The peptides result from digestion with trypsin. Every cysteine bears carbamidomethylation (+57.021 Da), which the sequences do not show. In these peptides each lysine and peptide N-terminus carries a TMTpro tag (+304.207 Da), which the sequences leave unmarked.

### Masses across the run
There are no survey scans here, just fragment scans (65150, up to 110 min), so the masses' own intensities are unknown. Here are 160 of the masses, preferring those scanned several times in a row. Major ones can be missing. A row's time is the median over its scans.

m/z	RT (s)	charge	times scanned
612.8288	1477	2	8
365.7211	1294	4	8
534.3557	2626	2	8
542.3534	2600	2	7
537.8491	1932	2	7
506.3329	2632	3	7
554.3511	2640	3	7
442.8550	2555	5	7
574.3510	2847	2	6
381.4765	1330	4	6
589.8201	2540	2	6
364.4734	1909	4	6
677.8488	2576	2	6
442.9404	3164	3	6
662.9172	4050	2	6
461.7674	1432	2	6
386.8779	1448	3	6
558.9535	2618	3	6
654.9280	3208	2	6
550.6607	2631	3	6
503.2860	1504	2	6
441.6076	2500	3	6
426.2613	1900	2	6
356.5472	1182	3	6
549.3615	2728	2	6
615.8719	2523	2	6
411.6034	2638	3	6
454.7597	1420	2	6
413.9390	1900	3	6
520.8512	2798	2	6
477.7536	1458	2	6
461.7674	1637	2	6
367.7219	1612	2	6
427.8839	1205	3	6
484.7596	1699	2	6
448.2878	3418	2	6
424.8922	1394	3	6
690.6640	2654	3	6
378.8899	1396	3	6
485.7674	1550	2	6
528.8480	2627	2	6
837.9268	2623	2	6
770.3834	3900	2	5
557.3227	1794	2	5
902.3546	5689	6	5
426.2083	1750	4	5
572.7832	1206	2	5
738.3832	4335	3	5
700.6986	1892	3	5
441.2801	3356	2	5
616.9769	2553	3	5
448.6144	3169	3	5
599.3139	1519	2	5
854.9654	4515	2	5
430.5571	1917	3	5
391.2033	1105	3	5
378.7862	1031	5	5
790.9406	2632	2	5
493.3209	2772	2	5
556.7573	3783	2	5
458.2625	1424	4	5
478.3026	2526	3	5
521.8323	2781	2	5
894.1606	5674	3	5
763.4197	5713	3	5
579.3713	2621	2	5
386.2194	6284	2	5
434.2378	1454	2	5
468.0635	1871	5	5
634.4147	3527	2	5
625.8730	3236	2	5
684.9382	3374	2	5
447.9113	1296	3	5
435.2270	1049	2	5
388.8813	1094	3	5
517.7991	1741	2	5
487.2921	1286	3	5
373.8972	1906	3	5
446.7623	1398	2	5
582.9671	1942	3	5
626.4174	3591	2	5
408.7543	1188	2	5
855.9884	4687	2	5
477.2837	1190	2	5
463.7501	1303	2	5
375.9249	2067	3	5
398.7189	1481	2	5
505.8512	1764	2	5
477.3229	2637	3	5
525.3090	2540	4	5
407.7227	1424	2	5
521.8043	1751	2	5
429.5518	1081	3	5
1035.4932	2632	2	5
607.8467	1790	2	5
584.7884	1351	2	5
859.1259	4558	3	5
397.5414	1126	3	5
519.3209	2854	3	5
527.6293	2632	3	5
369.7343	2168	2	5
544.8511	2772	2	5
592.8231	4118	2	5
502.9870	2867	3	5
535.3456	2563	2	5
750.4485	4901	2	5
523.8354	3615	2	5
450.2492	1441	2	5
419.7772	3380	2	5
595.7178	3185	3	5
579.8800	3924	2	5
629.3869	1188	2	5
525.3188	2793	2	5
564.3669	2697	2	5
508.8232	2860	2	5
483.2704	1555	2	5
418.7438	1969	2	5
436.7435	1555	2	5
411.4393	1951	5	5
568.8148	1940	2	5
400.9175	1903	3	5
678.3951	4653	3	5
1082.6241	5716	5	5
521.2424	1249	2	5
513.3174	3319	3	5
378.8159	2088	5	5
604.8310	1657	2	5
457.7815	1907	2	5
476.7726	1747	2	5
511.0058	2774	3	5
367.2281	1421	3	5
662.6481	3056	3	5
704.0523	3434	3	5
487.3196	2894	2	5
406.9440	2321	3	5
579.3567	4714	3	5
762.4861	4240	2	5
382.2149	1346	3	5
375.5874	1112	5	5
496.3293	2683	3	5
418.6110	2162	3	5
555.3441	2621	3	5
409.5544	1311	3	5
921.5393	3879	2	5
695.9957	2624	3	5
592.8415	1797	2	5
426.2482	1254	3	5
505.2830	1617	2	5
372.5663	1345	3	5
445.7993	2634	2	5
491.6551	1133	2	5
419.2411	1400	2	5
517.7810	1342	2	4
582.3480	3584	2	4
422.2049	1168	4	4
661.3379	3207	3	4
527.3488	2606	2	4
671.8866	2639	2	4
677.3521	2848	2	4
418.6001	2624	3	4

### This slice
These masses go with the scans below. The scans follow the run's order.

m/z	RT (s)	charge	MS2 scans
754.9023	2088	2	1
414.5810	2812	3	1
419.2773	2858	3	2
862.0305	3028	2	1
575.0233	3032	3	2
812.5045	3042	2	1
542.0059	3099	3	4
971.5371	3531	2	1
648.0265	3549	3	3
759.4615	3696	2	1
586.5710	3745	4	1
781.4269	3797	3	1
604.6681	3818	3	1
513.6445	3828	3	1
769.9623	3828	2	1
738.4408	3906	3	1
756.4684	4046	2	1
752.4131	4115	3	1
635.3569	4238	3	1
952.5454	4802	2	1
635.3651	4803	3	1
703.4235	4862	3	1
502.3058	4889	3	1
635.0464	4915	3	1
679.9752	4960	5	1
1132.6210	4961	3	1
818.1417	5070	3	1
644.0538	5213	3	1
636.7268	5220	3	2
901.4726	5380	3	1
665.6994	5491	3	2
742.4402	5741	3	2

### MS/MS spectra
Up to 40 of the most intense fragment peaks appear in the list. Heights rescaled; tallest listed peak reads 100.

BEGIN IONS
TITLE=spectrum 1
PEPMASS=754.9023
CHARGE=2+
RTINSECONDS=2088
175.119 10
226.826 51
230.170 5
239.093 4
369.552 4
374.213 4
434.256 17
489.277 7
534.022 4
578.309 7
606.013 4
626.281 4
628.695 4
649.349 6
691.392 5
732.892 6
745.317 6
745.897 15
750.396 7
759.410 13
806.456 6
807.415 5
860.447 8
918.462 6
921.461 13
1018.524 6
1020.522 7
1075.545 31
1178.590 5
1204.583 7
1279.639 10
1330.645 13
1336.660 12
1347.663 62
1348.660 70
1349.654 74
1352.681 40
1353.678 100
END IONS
Leading candidate: EGSATGGGVGTVGR
Certainty: 99%
Annotation: 175.119: y1+ | 434.256: b1+ | 489.277: y5+ | 578.309: b3+ | 649.349: b4+ | 745.897: precursor-H2O++ | 750.396: b5+ | 759.410: y9+ | 807.415: b6+ | 860.447: y10+ | 921.461: b8+ | 1018.524: y12+ | 1020.522: b9+ | 1075.545: y13+ | 1178.590: b11+

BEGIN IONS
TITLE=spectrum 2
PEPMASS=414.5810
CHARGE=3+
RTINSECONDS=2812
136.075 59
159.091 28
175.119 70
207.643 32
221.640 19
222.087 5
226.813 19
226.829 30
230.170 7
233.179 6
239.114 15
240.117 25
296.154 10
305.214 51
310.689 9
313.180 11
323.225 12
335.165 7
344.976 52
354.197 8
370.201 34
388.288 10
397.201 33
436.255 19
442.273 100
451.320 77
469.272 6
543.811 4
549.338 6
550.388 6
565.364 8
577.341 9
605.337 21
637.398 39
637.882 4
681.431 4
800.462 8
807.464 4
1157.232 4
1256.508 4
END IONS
Leading candidate: no confident match

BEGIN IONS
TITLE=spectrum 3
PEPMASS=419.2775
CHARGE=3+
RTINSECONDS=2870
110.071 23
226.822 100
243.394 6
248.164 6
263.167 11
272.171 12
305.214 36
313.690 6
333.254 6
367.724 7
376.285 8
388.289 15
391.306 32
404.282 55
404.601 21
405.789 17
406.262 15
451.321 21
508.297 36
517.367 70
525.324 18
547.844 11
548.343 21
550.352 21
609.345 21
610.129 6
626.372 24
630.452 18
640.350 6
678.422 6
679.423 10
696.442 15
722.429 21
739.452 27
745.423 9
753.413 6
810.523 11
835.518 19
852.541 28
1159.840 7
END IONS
Leading candidate: VIITPRPR
Certainty: 99%
Annotation: 263.167: y4++ | 272.171: y2+ | 305.214: tag ion | 313.690: y5++ | 376.285: a1+ | 404.282: b1+ | 508.297: y4-NH3+ | 517.367: b2+ | 525.324: y4+ | 609.345: y5-NH3+ | 626.372: y5+ | 630.452: b3+ | 722.429: y6-NH3+ | 739.452: y6+ | 835.518: y7-NH3+ | 852.541: y7+

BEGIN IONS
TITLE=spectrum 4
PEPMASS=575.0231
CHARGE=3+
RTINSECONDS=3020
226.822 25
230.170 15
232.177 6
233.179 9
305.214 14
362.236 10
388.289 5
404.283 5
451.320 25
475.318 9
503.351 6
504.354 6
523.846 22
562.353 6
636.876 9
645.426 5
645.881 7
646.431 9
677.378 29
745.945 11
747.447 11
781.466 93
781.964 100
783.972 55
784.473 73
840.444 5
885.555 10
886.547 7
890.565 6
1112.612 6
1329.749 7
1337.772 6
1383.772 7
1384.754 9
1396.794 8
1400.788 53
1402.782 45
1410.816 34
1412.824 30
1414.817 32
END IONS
Leading candidate: GLSDYKK
Certainty: 90%
Annotation: 305.214: tag ion | 362.236: b1+ | 451.320: y1+ | 475.318: b2+ | 523.846: y3++ | 562.353: b3+ | 636.876: b6++ | 677.378: b4+ | 840.444: b5+

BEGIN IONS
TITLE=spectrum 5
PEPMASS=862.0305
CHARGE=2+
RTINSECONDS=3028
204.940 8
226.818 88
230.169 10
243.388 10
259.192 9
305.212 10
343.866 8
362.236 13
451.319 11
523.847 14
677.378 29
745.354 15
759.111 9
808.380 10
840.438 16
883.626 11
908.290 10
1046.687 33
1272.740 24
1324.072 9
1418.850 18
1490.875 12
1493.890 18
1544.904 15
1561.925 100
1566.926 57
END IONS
The same neutral mass as scan 4, at another charge and at about the same time. Shared peaks include scan 4's b1+, b4+, b5+ and y1+.
Leading candidate: GLSDYKK
Certainty: 95%
Annotation: 305.212: tag ion | 362.236: b1+ | 451.319: y1+ | 677.378: b4+ | 840.438: b5+ | 883.626: y2+ | 1046.687: y3+ | 1272.740: b6+

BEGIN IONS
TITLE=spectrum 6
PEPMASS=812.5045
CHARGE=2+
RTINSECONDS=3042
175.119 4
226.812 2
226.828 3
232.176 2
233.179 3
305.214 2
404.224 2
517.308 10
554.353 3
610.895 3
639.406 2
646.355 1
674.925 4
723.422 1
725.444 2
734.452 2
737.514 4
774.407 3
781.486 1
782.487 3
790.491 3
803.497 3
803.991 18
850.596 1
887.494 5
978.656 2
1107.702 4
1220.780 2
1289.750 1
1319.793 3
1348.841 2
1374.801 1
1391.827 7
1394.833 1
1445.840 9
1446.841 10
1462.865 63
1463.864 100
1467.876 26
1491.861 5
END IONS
Leading candidate: KLQELGATR
Certainty: 99%
Annotation: 175.119: y1+ | 305.214: tag ion | 404.224: y4+ | 517.308: y5+ | 554.353: b4++ | 610.895: b5++ | 639.406: b6++ | 646.355: y6+ | 674.925: b7++ | 725.444: b8++ | 737.514: b1+ | 774.407: y7+ | 803.497: precursor-H2O++ | 803.991: precursor-NH3++ | 850.596: b2+ | 887.494: y8+ | 978.656: b3+ | 1107.702: b4+ | 1220.780: b5+ | 1348.841: b7+

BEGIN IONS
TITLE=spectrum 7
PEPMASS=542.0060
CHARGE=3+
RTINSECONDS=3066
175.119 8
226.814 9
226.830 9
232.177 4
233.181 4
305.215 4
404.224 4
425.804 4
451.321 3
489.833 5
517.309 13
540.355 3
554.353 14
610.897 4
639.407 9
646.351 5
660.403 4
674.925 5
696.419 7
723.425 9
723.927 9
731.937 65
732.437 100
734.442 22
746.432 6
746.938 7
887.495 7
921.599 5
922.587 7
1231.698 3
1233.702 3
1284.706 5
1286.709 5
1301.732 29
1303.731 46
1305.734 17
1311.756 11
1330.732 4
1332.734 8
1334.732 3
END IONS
Same neutral mass as scan 6, in a different charge state and at about the same time. Shared peaks include that scan's b5++, b6++, b7++, y1+, y4+, y5+, y6+ and y8+.
Leading candidate: KLQELGATR
Certainty: 99%
Annotation: 175.119: y1+ | 305.215: tag ion | 404.224: y4+ | 425.804: b2++ | 489.833: b3++ | 517.309: y5+ | 554.353: b4++ | 610.897: b5++ | 639.407: b6++ | 646.351: y6+ | 674.925: b7++ | 887.495: y8+

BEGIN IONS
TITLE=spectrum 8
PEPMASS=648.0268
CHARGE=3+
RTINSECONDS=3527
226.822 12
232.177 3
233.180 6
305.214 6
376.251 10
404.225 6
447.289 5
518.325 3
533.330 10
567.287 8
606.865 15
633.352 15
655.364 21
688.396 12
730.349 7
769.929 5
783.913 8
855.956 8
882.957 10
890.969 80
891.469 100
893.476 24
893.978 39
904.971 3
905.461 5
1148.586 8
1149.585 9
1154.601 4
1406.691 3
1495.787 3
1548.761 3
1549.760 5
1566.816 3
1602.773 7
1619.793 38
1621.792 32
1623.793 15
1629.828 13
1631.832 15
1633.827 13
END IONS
Leading candidate: AAADKFYYATGR
Certainty: 99%
Annotation: 305.214: tag ion | 376.251: b1+ | 404.225: y4+ | 447.289: b2+ | 518.325: b3+ | 533.330: b5++ | 567.287: y5+ | 606.865: b6++ | 633.352: b4+ | 655.364: y8++ | 688.396: b7++ | 730.349: y6+ | 769.929: b8++ | 783.913: y11++ | 1495.787: y10+ | 1566.816: y11+

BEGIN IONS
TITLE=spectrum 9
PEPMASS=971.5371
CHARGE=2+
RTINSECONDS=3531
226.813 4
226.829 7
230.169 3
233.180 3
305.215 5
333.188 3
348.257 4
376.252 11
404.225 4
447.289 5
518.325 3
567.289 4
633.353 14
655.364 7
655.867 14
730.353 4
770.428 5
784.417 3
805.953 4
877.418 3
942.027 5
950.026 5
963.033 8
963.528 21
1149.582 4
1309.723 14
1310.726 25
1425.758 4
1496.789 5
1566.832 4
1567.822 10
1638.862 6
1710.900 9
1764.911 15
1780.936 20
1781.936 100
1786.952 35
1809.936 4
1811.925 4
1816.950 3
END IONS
The same neutral mass as scan 8, in a different charge state and at about the same time. The peaks in common include that scan's b2+, b3+, b4+, y4+, y5+, y6+, y8++ and y11+.
Leading candidate: AAADKFYYATGR
Certainty: 99%
Annotation: 305.215: tag ion | 333.188: y3+ | 348.257: a1+ | 376.252: b1+ | 404.225: y4+ | 447.289: b2+ | 518.325: b3+ | 567.289: y5+ | 633.353: b4+ | 655.364: y8++ | 730.353: y6+ | 877.418: y7+ | 963.033: precursor-NH3++ | 1309.723: y8+ | 1566.832: y11+

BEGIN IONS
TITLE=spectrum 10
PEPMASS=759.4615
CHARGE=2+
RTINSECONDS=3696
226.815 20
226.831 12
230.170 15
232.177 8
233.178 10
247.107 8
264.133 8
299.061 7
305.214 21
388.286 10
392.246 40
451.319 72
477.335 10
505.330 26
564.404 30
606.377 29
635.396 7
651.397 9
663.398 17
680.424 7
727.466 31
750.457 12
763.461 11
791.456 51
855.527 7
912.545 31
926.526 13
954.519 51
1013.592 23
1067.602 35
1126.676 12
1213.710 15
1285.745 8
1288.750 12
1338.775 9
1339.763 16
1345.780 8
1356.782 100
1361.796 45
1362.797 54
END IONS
Leading candidate: SLTGQYLK
Certainty: 99%
Annotation: 305.214: tag ion | 392.246: b1+ | 451.319: y1+ | 477.335: a2+ | 505.330: b2+ | 564.404: y2+ | 606.377: b3+ | 663.398: b4+ | 727.466: y3+ | 750.457: precursor-H2O++ | 763.461: a5+ | 791.456: b5+ | 855.527: y4+ | 912.545: y5+ | 926.526: a6+ | 954.519: b6+ | 1013.592: y6+ | 1067.602: b7+ | 1126.676: y7+

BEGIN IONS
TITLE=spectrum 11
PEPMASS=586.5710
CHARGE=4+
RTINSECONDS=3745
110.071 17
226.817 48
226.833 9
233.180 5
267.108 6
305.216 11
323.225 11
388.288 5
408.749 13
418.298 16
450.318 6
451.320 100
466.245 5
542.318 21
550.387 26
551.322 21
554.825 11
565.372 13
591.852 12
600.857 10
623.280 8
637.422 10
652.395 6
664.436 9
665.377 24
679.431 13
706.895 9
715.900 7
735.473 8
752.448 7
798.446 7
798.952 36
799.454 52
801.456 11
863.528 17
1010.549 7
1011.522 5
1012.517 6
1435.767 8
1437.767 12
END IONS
Leading candidate: IFVAQHTVETCDSVK picked at isotope +1
Certainty: 99%
Annotation: 110.071: Imm-H | 305.216: tag ion | 418.298: b1+ | 451.320: y1+ | 542.318: b7-H2O++ | 550.387: y2+ | 551.322: b7++ | 565.372: b2+ | 591.852: b8-H2O++ | 600.857: b8++ | 637.422: y3+ | 664.436: b3+ | 665.377: b9++ | 706.895: b10-H2O++ | 715.900: b10++ | 735.473: b4+ | 752.448: y4+ | 863.528: b5+

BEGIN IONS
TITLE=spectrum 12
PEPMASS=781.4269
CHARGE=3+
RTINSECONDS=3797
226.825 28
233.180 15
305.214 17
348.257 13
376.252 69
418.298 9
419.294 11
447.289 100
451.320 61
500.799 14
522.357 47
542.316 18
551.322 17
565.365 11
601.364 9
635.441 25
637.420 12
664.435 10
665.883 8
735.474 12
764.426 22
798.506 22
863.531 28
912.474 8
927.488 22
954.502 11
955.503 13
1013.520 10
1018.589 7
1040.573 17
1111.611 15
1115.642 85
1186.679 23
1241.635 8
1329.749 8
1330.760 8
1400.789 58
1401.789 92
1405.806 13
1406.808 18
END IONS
Leading candidate: IFVAQHTVETCDSVK
Certainty: 99%
Annotation: 305.214: tag ion | 418.298: b1+ | 451.320: y1+ | 500.799: b6++ | 542.316: b7-H2O++ | 551.322: b7++ | 565.365: b2+ | 637.420: y3+ | 664.435: b3+ | 735.474: b4+ | 863.531: b5+ | 912.474: y5+ | 1013.520: y6+ | 1241.635: y8+ | 1329.749: b9+ | 1330.760: b9+ iso1
Probably mixed in: AAPGYYLAK/2 at m/z 781.46, with 447.289: b2+ | 522.357: y2+ | 601.364: b4+ | 635.441: y3+ | 764.426: b5+ | 798.506: y4+ | 927.488: b6+ | 1018.589: y6+ | 1040.573: b7+ | 1111.611: b8+ | 1115.642: y7+ | 1186.679: y8+

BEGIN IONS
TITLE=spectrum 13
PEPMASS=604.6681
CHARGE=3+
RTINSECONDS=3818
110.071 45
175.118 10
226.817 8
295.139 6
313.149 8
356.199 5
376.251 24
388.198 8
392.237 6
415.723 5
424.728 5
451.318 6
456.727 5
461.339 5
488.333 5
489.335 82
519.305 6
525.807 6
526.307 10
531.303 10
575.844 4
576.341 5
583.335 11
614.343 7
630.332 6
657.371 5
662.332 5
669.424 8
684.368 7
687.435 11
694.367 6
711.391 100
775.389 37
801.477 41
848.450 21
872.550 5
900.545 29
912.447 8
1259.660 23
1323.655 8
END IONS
Leading candidate: AIPTNVHPM[+15.9949]GWLR
Certainty: 99%
Annotation: 110.071: Imm-H | 175.118: y1+ | 295.139: int(PTN-H2O) | 313.149: int(PTN) | 356.199: y6-CH4SO++ | 376.251: b1+ | 388.198: y6++ | 424.728: y7-CH4SO++ | 456.727: y7++ | 461.339: a2+ | 489.335: b2+ | 519.305: b7++ | 531.303: y4+ | 583.335: precursor-CH4SO+++ | 614.343: y5-CH4SO+ | 630.332: y11-CH4SO++ | 662.332: y11++ | 669.424: b4-H2O+ | 687.435: b4+ | 711.391: y6-CH4SO+ | 775.389: y6+ | 801.477: b5+ | 848.450: y7-CH4SO+ | 872.550: a6+ | 900.545: b6+ | 912.447: y7+ | 1259.660: y11-CH4SO+ | 1323.655: y11+

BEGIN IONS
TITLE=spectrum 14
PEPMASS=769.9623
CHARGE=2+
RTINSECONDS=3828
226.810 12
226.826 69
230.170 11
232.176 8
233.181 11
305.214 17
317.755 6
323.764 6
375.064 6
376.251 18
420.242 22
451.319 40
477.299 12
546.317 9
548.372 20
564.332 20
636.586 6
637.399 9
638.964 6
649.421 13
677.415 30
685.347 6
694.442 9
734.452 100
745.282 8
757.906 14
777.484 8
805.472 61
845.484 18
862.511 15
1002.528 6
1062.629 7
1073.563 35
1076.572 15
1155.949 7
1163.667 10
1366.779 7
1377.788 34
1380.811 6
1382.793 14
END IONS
Leading candidate: ATSIQPWK
Certainty: 99%
Annotation: 305.214: tag ion | 376.251: b1+ | 451.319: y1+ | 477.299: b2+ | 546.317: b3-H2O+ | 564.332: b3+ | 637.399: y2+ | 649.421: a4+ | 677.415: b4+ | 734.452: y3+ | 777.484: a5+ | 805.472: b5+ | 845.484: y4-NH3+ | 862.511: y4+ | 1062.629: y6+ | 1163.667: y7+

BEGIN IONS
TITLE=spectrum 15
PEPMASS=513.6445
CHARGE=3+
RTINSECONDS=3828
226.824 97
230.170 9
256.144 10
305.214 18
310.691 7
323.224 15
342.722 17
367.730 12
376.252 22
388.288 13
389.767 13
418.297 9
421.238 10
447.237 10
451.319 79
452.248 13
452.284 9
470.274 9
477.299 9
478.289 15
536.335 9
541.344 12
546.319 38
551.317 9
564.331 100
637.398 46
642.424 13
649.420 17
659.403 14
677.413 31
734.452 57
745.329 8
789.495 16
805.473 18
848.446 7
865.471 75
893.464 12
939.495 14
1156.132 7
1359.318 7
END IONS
The same neutral mass as scan 14, in a different charge state and at about the same time. Recurring here: that scan's b1+, b2+, b3+, b4+, b5+, y1+, y2+ and y3+.
Leading candidate: ATSIQPWK
Certainty: 99%
Annotation: 305.214: tag ion | 310.691: y2-NH3++ | 367.730: y3++ | 376.252: b1+ | 451.319: y1+ | 477.299: b2+ | 536.335: a3+ | 546.319: b3-H2O+ | 564.331: b3+ | 637.398: y2+ | 649.420: a4+ | 659.403: b4-H2O+ | 677.413: b4+ | 734.452: y3+ | 805.473: b5+

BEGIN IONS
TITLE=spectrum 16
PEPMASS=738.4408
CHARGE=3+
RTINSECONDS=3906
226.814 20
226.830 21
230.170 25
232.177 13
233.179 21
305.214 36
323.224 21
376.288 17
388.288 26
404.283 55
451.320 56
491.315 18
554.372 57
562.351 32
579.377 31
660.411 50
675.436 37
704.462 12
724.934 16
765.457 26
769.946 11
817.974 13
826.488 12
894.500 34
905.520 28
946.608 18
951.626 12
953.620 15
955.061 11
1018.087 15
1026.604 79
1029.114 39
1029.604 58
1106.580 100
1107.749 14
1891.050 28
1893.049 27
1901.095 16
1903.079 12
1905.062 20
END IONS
Leading candidate: VSAIKPDEWQK
Certainty: 99%
Annotation: 305.214: tag ion | 376.288: a1+ | 404.283: b1+ | 451.320: y1+ | 491.315: b2+ | 554.372: b5++ | 562.351: b3+ | 579.377: y2+ | 660.411: b7++ | 675.436: b4+ | 704.462: int(SAIK) | 724.934: b8++ | 765.457: y3+ | 769.946: y7++ | 817.974: b9++ | 826.488: y8++ | 894.500: y4+ | 905.520: y10++ | 1106.580: y6+

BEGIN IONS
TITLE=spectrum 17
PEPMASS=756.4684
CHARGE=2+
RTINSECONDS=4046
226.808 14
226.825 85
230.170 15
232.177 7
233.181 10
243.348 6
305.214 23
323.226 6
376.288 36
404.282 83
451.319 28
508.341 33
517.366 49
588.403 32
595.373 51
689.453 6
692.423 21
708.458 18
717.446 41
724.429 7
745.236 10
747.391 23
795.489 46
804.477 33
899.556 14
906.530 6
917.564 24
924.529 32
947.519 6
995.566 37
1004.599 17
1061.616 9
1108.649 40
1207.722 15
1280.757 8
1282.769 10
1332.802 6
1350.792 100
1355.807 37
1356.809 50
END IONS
Leading candidate: VLAESLSGK
Certainty: 99%
Annotation: 305.214: tag ion | 376.288: a1+ | 404.282: b1+ | 451.319: y1+ | 508.341: y2+ | 517.366: b2+ | 588.403: b3+ | 595.373: y3+ | 689.453: a4+ | 708.458: y4+ | 717.446: b4+ | 795.489: y5+ | 804.477: b5+ | 899.556: b6-H2O+ | 917.564: b6+ | 924.529: y6+ | 995.566: y7+ | 1004.599: b7+ | 1061.616: b8+ | 1108.649: y8+

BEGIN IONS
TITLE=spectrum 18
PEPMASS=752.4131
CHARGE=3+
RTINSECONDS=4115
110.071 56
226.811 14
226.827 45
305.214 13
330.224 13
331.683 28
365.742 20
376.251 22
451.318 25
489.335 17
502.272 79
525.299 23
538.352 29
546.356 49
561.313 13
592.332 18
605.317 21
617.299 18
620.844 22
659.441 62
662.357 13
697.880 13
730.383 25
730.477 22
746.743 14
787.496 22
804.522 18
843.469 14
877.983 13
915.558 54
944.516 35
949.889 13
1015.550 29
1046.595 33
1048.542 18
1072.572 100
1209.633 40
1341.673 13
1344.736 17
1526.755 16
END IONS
Leading candidate: ALGIAGQMHGATLLDAQQR
Certainty: 99%
Annotation: 110.071: Imm-H | 305.214: tag ion | 376.251: b1+ | 489.335: b2+ | 502.272: y4+ | 546.356: b3+ | 592.332: b9++ | 605.317: y11++ | 617.299: y5+ | 620.844: b10++ | 659.441: b4+ | 697.880: b12-H2O++ | 730.383: y6+ | 730.477: b5+ | 746.743: precursor-NH3+++ | 787.496: b6+ | 843.469: y7+ | 915.558: b7+ | 944.516: y8+ | 1015.550: y9+ | 1046.595: b8+ | 1072.572: y10+ | 1209.633: y11+

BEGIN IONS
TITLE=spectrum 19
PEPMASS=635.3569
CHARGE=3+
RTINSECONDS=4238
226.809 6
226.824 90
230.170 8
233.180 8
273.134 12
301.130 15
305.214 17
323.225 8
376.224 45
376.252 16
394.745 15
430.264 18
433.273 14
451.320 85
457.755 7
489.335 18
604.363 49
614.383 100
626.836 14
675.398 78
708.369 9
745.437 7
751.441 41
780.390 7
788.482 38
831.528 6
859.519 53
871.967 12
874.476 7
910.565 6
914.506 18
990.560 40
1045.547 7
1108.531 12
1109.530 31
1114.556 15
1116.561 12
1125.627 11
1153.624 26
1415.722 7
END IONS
Leading candidate: ALN[+0.9840]ALAMYHYK
Certainty: 99%
Annotation: 273.134: int(YH-CO) | 301.130: int(YH) | 305.214: tag ion | 376.224: y3++ | 376.252: b1+ | 451.320: y1+ | 457.755: y4++ | 489.335: b2+ | 604.363: b3+ | 614.383: y2+ | 675.398: b4+ | 708.369: y9++ | 751.441: y3+ | 788.482: b5+ | 831.528: a6+ | 859.519: b6+ | 914.506: y4+ | 990.560: b7+ | 1045.547: y5+ | 1125.627: a8+ | 1153.624: b8+ | 1415.722: y9+

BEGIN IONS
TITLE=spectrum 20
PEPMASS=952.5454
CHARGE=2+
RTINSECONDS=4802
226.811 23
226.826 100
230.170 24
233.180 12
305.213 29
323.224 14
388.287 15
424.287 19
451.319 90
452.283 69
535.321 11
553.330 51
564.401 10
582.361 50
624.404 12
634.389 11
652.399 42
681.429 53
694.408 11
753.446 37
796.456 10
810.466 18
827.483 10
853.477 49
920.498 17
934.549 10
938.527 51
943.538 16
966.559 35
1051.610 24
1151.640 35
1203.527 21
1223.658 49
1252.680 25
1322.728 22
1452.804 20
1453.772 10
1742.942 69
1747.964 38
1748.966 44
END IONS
Leading candidate: FTVTGQLGDVMK
Certainty: 99%
Annotation: 305.213: tag ion | 424.287: a1+ | 451.319: y1+ | 452.283: b1+ | 535.321: b2-H2O+ | 553.330: b2+ | 582.361: y2+ | 624.404: a3+ | 634.389: b3-H2O+ | 652.399: b3+ | 681.429: y3+ | 753.446: b4+ | 796.456: y4+ | 810.466: b5+ | 853.477: y5+ | 938.527: b6+ | 943.538: precursor-H2O++ | 966.559: y6+ | 1051.610: b7+ | 1151.640: y8+ | 1223.658: b9+ | 1252.680: y9+ | 1322.728: b10+ | 1452.804: y11+ | 1453.772: b11+

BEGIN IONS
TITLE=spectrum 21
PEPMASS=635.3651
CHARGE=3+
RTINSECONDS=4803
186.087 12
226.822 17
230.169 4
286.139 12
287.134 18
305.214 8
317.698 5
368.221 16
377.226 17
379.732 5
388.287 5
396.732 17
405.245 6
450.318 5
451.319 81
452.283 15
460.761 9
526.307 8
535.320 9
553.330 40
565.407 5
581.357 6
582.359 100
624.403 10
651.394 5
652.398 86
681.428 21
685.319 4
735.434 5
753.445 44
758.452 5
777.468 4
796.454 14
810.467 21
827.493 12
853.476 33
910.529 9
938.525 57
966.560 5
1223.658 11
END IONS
Same neutral mass as scan 20, at another charge and at about the same time. Shared peaks include that scan's b6+, b9+, y1+, y2+, y3+, y4+, y5+ and y6+.
Leading candidate: FTVTGQLGDVMK
Certainty: 99%
Annotation: 186.087: int(GQ) | 286.139: int(LGD) | 287.134: int(TGQ) | 305.214: tag ion | 451.319: y1+ | 452.283: b1+ | 535.320: b2-H2O+ | 553.330: b2+ | 582.359: y2+ | 624.403: a3+ | 652.398: b3+ | 681.428: y3+ | 735.434: b4-H2O+ | 753.445: b4+ | 796.454: y4+ | 810.467: b5+ | 853.476: y5+ | 910.529: a6+ | 938.525: b6+ | 966.560: y6+ | 1223.658: b9+

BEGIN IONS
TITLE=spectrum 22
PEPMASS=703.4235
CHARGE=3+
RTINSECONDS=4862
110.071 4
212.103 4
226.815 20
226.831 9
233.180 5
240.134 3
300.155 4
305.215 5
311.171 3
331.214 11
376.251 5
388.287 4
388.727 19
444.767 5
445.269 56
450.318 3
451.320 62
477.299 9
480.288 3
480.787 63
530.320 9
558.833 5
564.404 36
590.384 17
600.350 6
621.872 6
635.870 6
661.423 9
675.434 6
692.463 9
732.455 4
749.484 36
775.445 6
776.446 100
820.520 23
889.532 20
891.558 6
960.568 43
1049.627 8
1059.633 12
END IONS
Leading candidate: ATIADLAVGTAAGQIK
Certainty: 99%
Annotation: 300.155: int(IAD) | 305.215: tag ion | 376.251: b1+ | 451.320: y1+ | 477.299: b2+ | 564.404: y2+ | 590.384: b3+ | 661.423: b4+ | 675.434: y3-NH3+ | 692.463: y3+ | 732.455: y4-NH3+ | 749.484: y4+ | 776.446: b5+ | 820.520: y5+ | 889.532: b6+ | 891.558: y6+ | 960.568: b7+ | 1049.627: y8+ | 1059.633: b8+

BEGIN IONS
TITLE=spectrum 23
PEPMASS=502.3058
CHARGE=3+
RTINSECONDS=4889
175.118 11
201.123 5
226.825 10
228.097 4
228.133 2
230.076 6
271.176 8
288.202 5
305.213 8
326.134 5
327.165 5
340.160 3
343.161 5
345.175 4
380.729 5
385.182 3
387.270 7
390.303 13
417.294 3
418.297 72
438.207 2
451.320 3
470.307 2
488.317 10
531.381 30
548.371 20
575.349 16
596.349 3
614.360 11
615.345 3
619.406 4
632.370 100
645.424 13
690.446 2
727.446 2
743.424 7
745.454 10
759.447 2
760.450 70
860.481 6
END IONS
Leading candidate: IINDLGSTVLR
Certainty: 99%
Annotation: 175.118: y1+ | 201.123: int(TV) | 228.133: int(IN) | 230.076: int(ND) | 271.176: y2-NH3+ | 288.202: y2+ | 305.213: tag ion | 343.161: int(IND) | 345.175: int(GSTV) | 387.270: y3+ | 390.303: a1+ | 418.297: b1+ | 470.307: y4-H2O+ | 488.317: y4+ | 531.381: b2+ | 575.349: y5+ | 614.360: y6-H2O+ | 615.345: y6-NH3+ | 632.370: y6+ | 645.424: b3+ | 727.446: y7-H2O+ | 743.424: b4-NH3+ | 745.454: y7+ | 760.450: b4+ | 860.481: y8+

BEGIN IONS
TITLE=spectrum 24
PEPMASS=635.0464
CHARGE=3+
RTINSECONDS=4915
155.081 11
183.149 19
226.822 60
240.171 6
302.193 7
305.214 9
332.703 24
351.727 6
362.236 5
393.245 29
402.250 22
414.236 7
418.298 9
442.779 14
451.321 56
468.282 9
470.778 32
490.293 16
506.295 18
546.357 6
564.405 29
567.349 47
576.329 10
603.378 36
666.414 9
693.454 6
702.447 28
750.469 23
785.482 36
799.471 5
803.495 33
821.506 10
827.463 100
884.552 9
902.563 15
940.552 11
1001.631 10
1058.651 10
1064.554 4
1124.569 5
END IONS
Leading candidate: YVPYIAAAGELK
Certainty: 99%
Annotation: 305.214: tag ion | 402.250: y5-H2O++ | 451.321: y1+ | 468.282: b1+ | 564.405: y2+ | 567.349: b2+ | 693.454: y3+ | 750.469: y4+ | 799.471: a4+ | 803.495: y5-H2O+ | 821.506: y5+ | 827.463: b4+ | 940.552: b5+ | 1058.651: y8-H2O+

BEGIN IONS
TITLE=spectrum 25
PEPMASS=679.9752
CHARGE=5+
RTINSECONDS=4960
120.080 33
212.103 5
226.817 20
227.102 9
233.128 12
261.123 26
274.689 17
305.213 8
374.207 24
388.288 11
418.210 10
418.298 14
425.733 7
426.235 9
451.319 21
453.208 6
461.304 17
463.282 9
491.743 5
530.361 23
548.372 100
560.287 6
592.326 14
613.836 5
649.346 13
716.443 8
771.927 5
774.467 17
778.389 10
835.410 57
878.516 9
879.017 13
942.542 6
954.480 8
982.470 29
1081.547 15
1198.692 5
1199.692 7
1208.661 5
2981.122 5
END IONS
Leading candidate: SAEGEGFVPYLWPKPGSPNPEPK
Certainty: 99%
Annotation: 120.080: Imm-F | 212.103: int(PN) | 227.102: int(PE) | 233.128: int(PY-CO) | 261.123: int(PY) | 274.689: y2++ | 305.213: tag ion | 374.207: int(PYL) | 451.319: y1+ | 453.208: int(PGSPN) | 463.282: b2+ | 530.361: y2-H2O+ | 548.372: y2+ | 560.287: int(PYLW) | 592.326: b3+ | 613.836: y9++ | 649.346: b4+ | 716.443: int(WPK) | 774.467: y4+ | 778.389: b5+ | 835.410: b6+ | 878.516: y11++ | 879.017: y11++ iso1 | 954.480: a7+ | 982.470: b7+ | 1081.547: b8+ | 1198.692: y16-H2O++ | 1208.661: y9-H2O+

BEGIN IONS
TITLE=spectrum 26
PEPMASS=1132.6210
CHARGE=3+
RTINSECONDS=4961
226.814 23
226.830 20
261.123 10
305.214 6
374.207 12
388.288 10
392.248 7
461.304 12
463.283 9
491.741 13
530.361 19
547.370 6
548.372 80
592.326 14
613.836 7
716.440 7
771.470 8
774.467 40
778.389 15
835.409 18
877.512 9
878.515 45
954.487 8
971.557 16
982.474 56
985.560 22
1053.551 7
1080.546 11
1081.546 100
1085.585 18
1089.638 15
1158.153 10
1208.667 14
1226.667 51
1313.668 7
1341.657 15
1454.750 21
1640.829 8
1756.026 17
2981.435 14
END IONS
Same neutral mass as scan 25, at another charge and at about the same time. Recurring here: scan 25's b5+, b6+, b7+, b8+, y2+, y4+, y9++ and y11++.
Leading candidate: SAEGEGFVPYLWPKPGSPNPEPK
Certainty: 99%
Annotation: 261.123: int(PY) | 305.214: tag ion | 374.207: int(PYL) | 392.248: b1+ | 463.283: b2+ | 530.361: y2-H2O+ | 548.372: y2+ | 592.326: b3+ | 613.836: y9++ | 716.440: int(WPK) | 771.470: int(PKPGS) | 774.467: y4+ | 778.389: b5+ | 835.409: b6+ | 878.515: y11++ | 954.487: a7+ | 971.557: y12++ | 982.474: b7+ | 985.560: y6+ | 1053.551: a8+ | 1081.546: b8+ | 1085.585: b14++ | 1089.638: int(PYLWPK) | 1158.153: y15++ | 1208.667: y9-H2O+ | 1226.667: y9+ | 1313.668: a10+ | 1341.657: b10+ | 1454.750: b11+ | 1640.829: b12+ | 1756.026: y11+

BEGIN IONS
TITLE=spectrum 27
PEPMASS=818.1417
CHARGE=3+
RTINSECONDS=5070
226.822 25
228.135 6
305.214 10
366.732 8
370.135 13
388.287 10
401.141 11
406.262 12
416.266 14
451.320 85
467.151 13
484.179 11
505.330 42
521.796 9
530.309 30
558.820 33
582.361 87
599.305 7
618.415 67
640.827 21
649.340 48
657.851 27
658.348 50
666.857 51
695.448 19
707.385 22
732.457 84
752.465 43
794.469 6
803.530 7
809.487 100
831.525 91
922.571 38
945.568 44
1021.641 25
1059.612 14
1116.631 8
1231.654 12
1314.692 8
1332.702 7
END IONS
Leading candidate: TVINVNNGDTVVLGGLMK
Certainty: 99%
Annotation: 228.135: int(IN) | 305.214: tag ion | 401.141: int(NNGD) | 406.262: b1+ | 451.320: y1+ | 505.330: b2+ | 582.361: y2+ | 618.415: b3+ | 695.448: y3+ | 732.457: b4+ | 752.465: y4+ | 803.530: a5+ | 809.487: y5+ | 831.525: b5+ | 922.571: y6+ | 945.568: b6+ | 1021.641: y7+ | 1059.612: b7+ | 1116.631: b8+ | 1231.654: b9+ | 1314.692: b10-H2O+ | 1332.702: b10+

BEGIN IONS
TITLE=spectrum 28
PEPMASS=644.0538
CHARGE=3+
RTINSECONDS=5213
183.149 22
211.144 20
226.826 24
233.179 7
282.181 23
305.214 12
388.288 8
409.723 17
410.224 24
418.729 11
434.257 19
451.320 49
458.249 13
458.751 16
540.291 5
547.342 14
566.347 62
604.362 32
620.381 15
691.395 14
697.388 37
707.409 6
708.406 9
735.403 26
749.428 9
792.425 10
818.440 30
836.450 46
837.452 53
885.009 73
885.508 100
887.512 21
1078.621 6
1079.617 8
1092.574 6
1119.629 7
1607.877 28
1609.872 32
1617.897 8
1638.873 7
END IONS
Leading candidate: no peptide assigned

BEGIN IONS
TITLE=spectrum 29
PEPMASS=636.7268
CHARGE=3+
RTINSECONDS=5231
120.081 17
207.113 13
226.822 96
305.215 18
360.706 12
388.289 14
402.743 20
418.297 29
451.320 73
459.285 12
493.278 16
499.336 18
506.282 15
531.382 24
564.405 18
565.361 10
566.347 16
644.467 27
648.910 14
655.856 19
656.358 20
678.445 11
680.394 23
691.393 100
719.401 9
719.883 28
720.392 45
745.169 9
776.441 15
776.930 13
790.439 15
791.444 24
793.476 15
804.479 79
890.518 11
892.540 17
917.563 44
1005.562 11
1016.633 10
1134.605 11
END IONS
Leading candidate: GITDILVVDNLK
Certainty: 98%
Annotation: 305.215: tag ion | 451.320: y1+ | 564.405: y2+ | 678.445: y3+ | 691.393: b4+ | 776.441: y4-NH3+ | 793.476: y4+ | 804.479: b5+ | 892.540: y5+ | 917.563: b6+ | 1016.633: b7+

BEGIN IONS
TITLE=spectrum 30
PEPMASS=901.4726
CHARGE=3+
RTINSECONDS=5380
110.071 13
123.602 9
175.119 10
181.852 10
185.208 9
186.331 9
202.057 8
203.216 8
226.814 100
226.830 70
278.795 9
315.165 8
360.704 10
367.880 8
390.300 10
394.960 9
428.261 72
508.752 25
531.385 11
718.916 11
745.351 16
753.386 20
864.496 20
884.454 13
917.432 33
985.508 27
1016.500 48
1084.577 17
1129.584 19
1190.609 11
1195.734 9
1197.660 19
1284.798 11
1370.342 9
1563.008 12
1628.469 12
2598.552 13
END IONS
Leading candidate: YYGN[+0.9840]GGVLVNYLVTNNLDPVGR
Certainty: 80%
Not ruled out: something else (20%)
Annotation: 175.119: y1+ | 315.165: int(VTN) | 428.261: y4+ | 753.386: y7-NH3+ | 884.454: y8+ | 917.432: b6+ | 985.508: y9+ | 1016.500: b7+ | 1084.577: y10+ | 1129.584: b8+ | 1197.660: y11+

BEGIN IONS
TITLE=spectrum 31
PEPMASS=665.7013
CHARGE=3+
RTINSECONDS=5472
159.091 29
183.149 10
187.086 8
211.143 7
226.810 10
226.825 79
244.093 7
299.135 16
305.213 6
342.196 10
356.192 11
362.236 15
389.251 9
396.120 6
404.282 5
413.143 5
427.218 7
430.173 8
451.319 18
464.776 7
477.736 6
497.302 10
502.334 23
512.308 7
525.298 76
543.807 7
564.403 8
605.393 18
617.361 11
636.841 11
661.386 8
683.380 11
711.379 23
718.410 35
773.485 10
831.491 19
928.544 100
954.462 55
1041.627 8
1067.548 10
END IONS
Leading candidate: GYWQDLPLTDILTR
Certainty: 99%
Annotation: 159.091: Imm-W | 183.149: int(LP-CO) | 211.143: int(LP) | 244.093: int(QD) | 305.213: tag ion | 362.236: b1+ | 389.251: y3+ | 427.218: int(PLTD) | 430.173: int(WQD) | 464.776: y8++ | 497.302: a2+ | 502.334: y4+ | 512.308: y9-H2O++ | 525.298: b2+ | 617.361: y5+ | 683.380: a3+ | 711.379: b3+ | 718.410: y6+ | 831.491: y7+ | 928.544: y8+ | 954.462: b5+ | 1041.627: y9+ | 1067.548: b6+

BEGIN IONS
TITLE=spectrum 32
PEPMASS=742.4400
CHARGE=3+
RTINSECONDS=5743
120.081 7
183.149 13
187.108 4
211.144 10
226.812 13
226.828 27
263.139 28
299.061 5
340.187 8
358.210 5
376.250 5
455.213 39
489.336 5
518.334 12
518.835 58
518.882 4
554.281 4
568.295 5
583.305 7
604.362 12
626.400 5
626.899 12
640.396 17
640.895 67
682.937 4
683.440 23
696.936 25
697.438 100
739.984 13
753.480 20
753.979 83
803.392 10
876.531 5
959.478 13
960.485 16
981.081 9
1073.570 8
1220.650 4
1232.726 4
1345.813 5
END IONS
Leading candidate: AIDKPFLLPIEDVF
Certainty: 99%
Annotation: 120.081: Imm-F | 183.149: int(LP-CO) | 211.144: int(LP) | 340.187: int(PIE) | 358.210: int(PFL) | 376.250: b1+ | 455.213: int(PIED) | 489.336: b2+ | 518.835: b4++ | 554.281: int(PIEDV) | 604.362: b3+ | 640.895: b6++ | 697.438: b7++ | 753.979: b8++ | 981.081: b12++

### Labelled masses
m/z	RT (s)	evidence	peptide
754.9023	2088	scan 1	EGSATGGGVGTVGR
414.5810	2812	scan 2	unassigned
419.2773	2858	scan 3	VIITPRPR
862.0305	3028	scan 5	GLSDYKK
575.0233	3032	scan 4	GLSDYKK
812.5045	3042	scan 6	KLQELGATR
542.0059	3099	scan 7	KLQELGATR
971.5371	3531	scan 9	AAADKFYYATGR
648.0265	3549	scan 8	AAADKFYYATGR
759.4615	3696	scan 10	SLTGQYLK
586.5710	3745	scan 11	IFVAQHTVETCDSVK picked at isotope +1
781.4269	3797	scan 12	IFVAQHTVETCDSVK
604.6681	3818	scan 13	AIPTNVHPM[+15.9949]GWLR
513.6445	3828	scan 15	ATSIQPWK
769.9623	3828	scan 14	ATSIQPWK
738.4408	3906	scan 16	VSAIKPDEWQK
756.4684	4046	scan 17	VLAESLSGK
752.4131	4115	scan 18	ALGIAGQMHGATLLDAQQR
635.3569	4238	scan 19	ALN[+0.9840]ALAMYHYK
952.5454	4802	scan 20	FTVTGQLGDVMK
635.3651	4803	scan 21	FTVTGQLGDVMK
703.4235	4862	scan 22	ATIADLAVGTAAGQIK
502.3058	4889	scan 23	IINDLGSTVLR
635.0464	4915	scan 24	YVPYIAAAGELK
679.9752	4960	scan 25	SAEGEGFVPYLWPKPGSPNPEPK
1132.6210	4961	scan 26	SAEGEGFVPYLWPKPGSPNPEPK
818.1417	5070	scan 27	TVINVNNGDTVVLGGLMK
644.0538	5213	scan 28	unassigned
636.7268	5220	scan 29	GITDILVVDNLK
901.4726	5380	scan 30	YYGN[+0.9840]GGVLVNYLVTNNLDPVGR (uncertain)
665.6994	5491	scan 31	GYWQDLPLTDILTR
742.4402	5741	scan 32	AIDKPFLLPIEDVF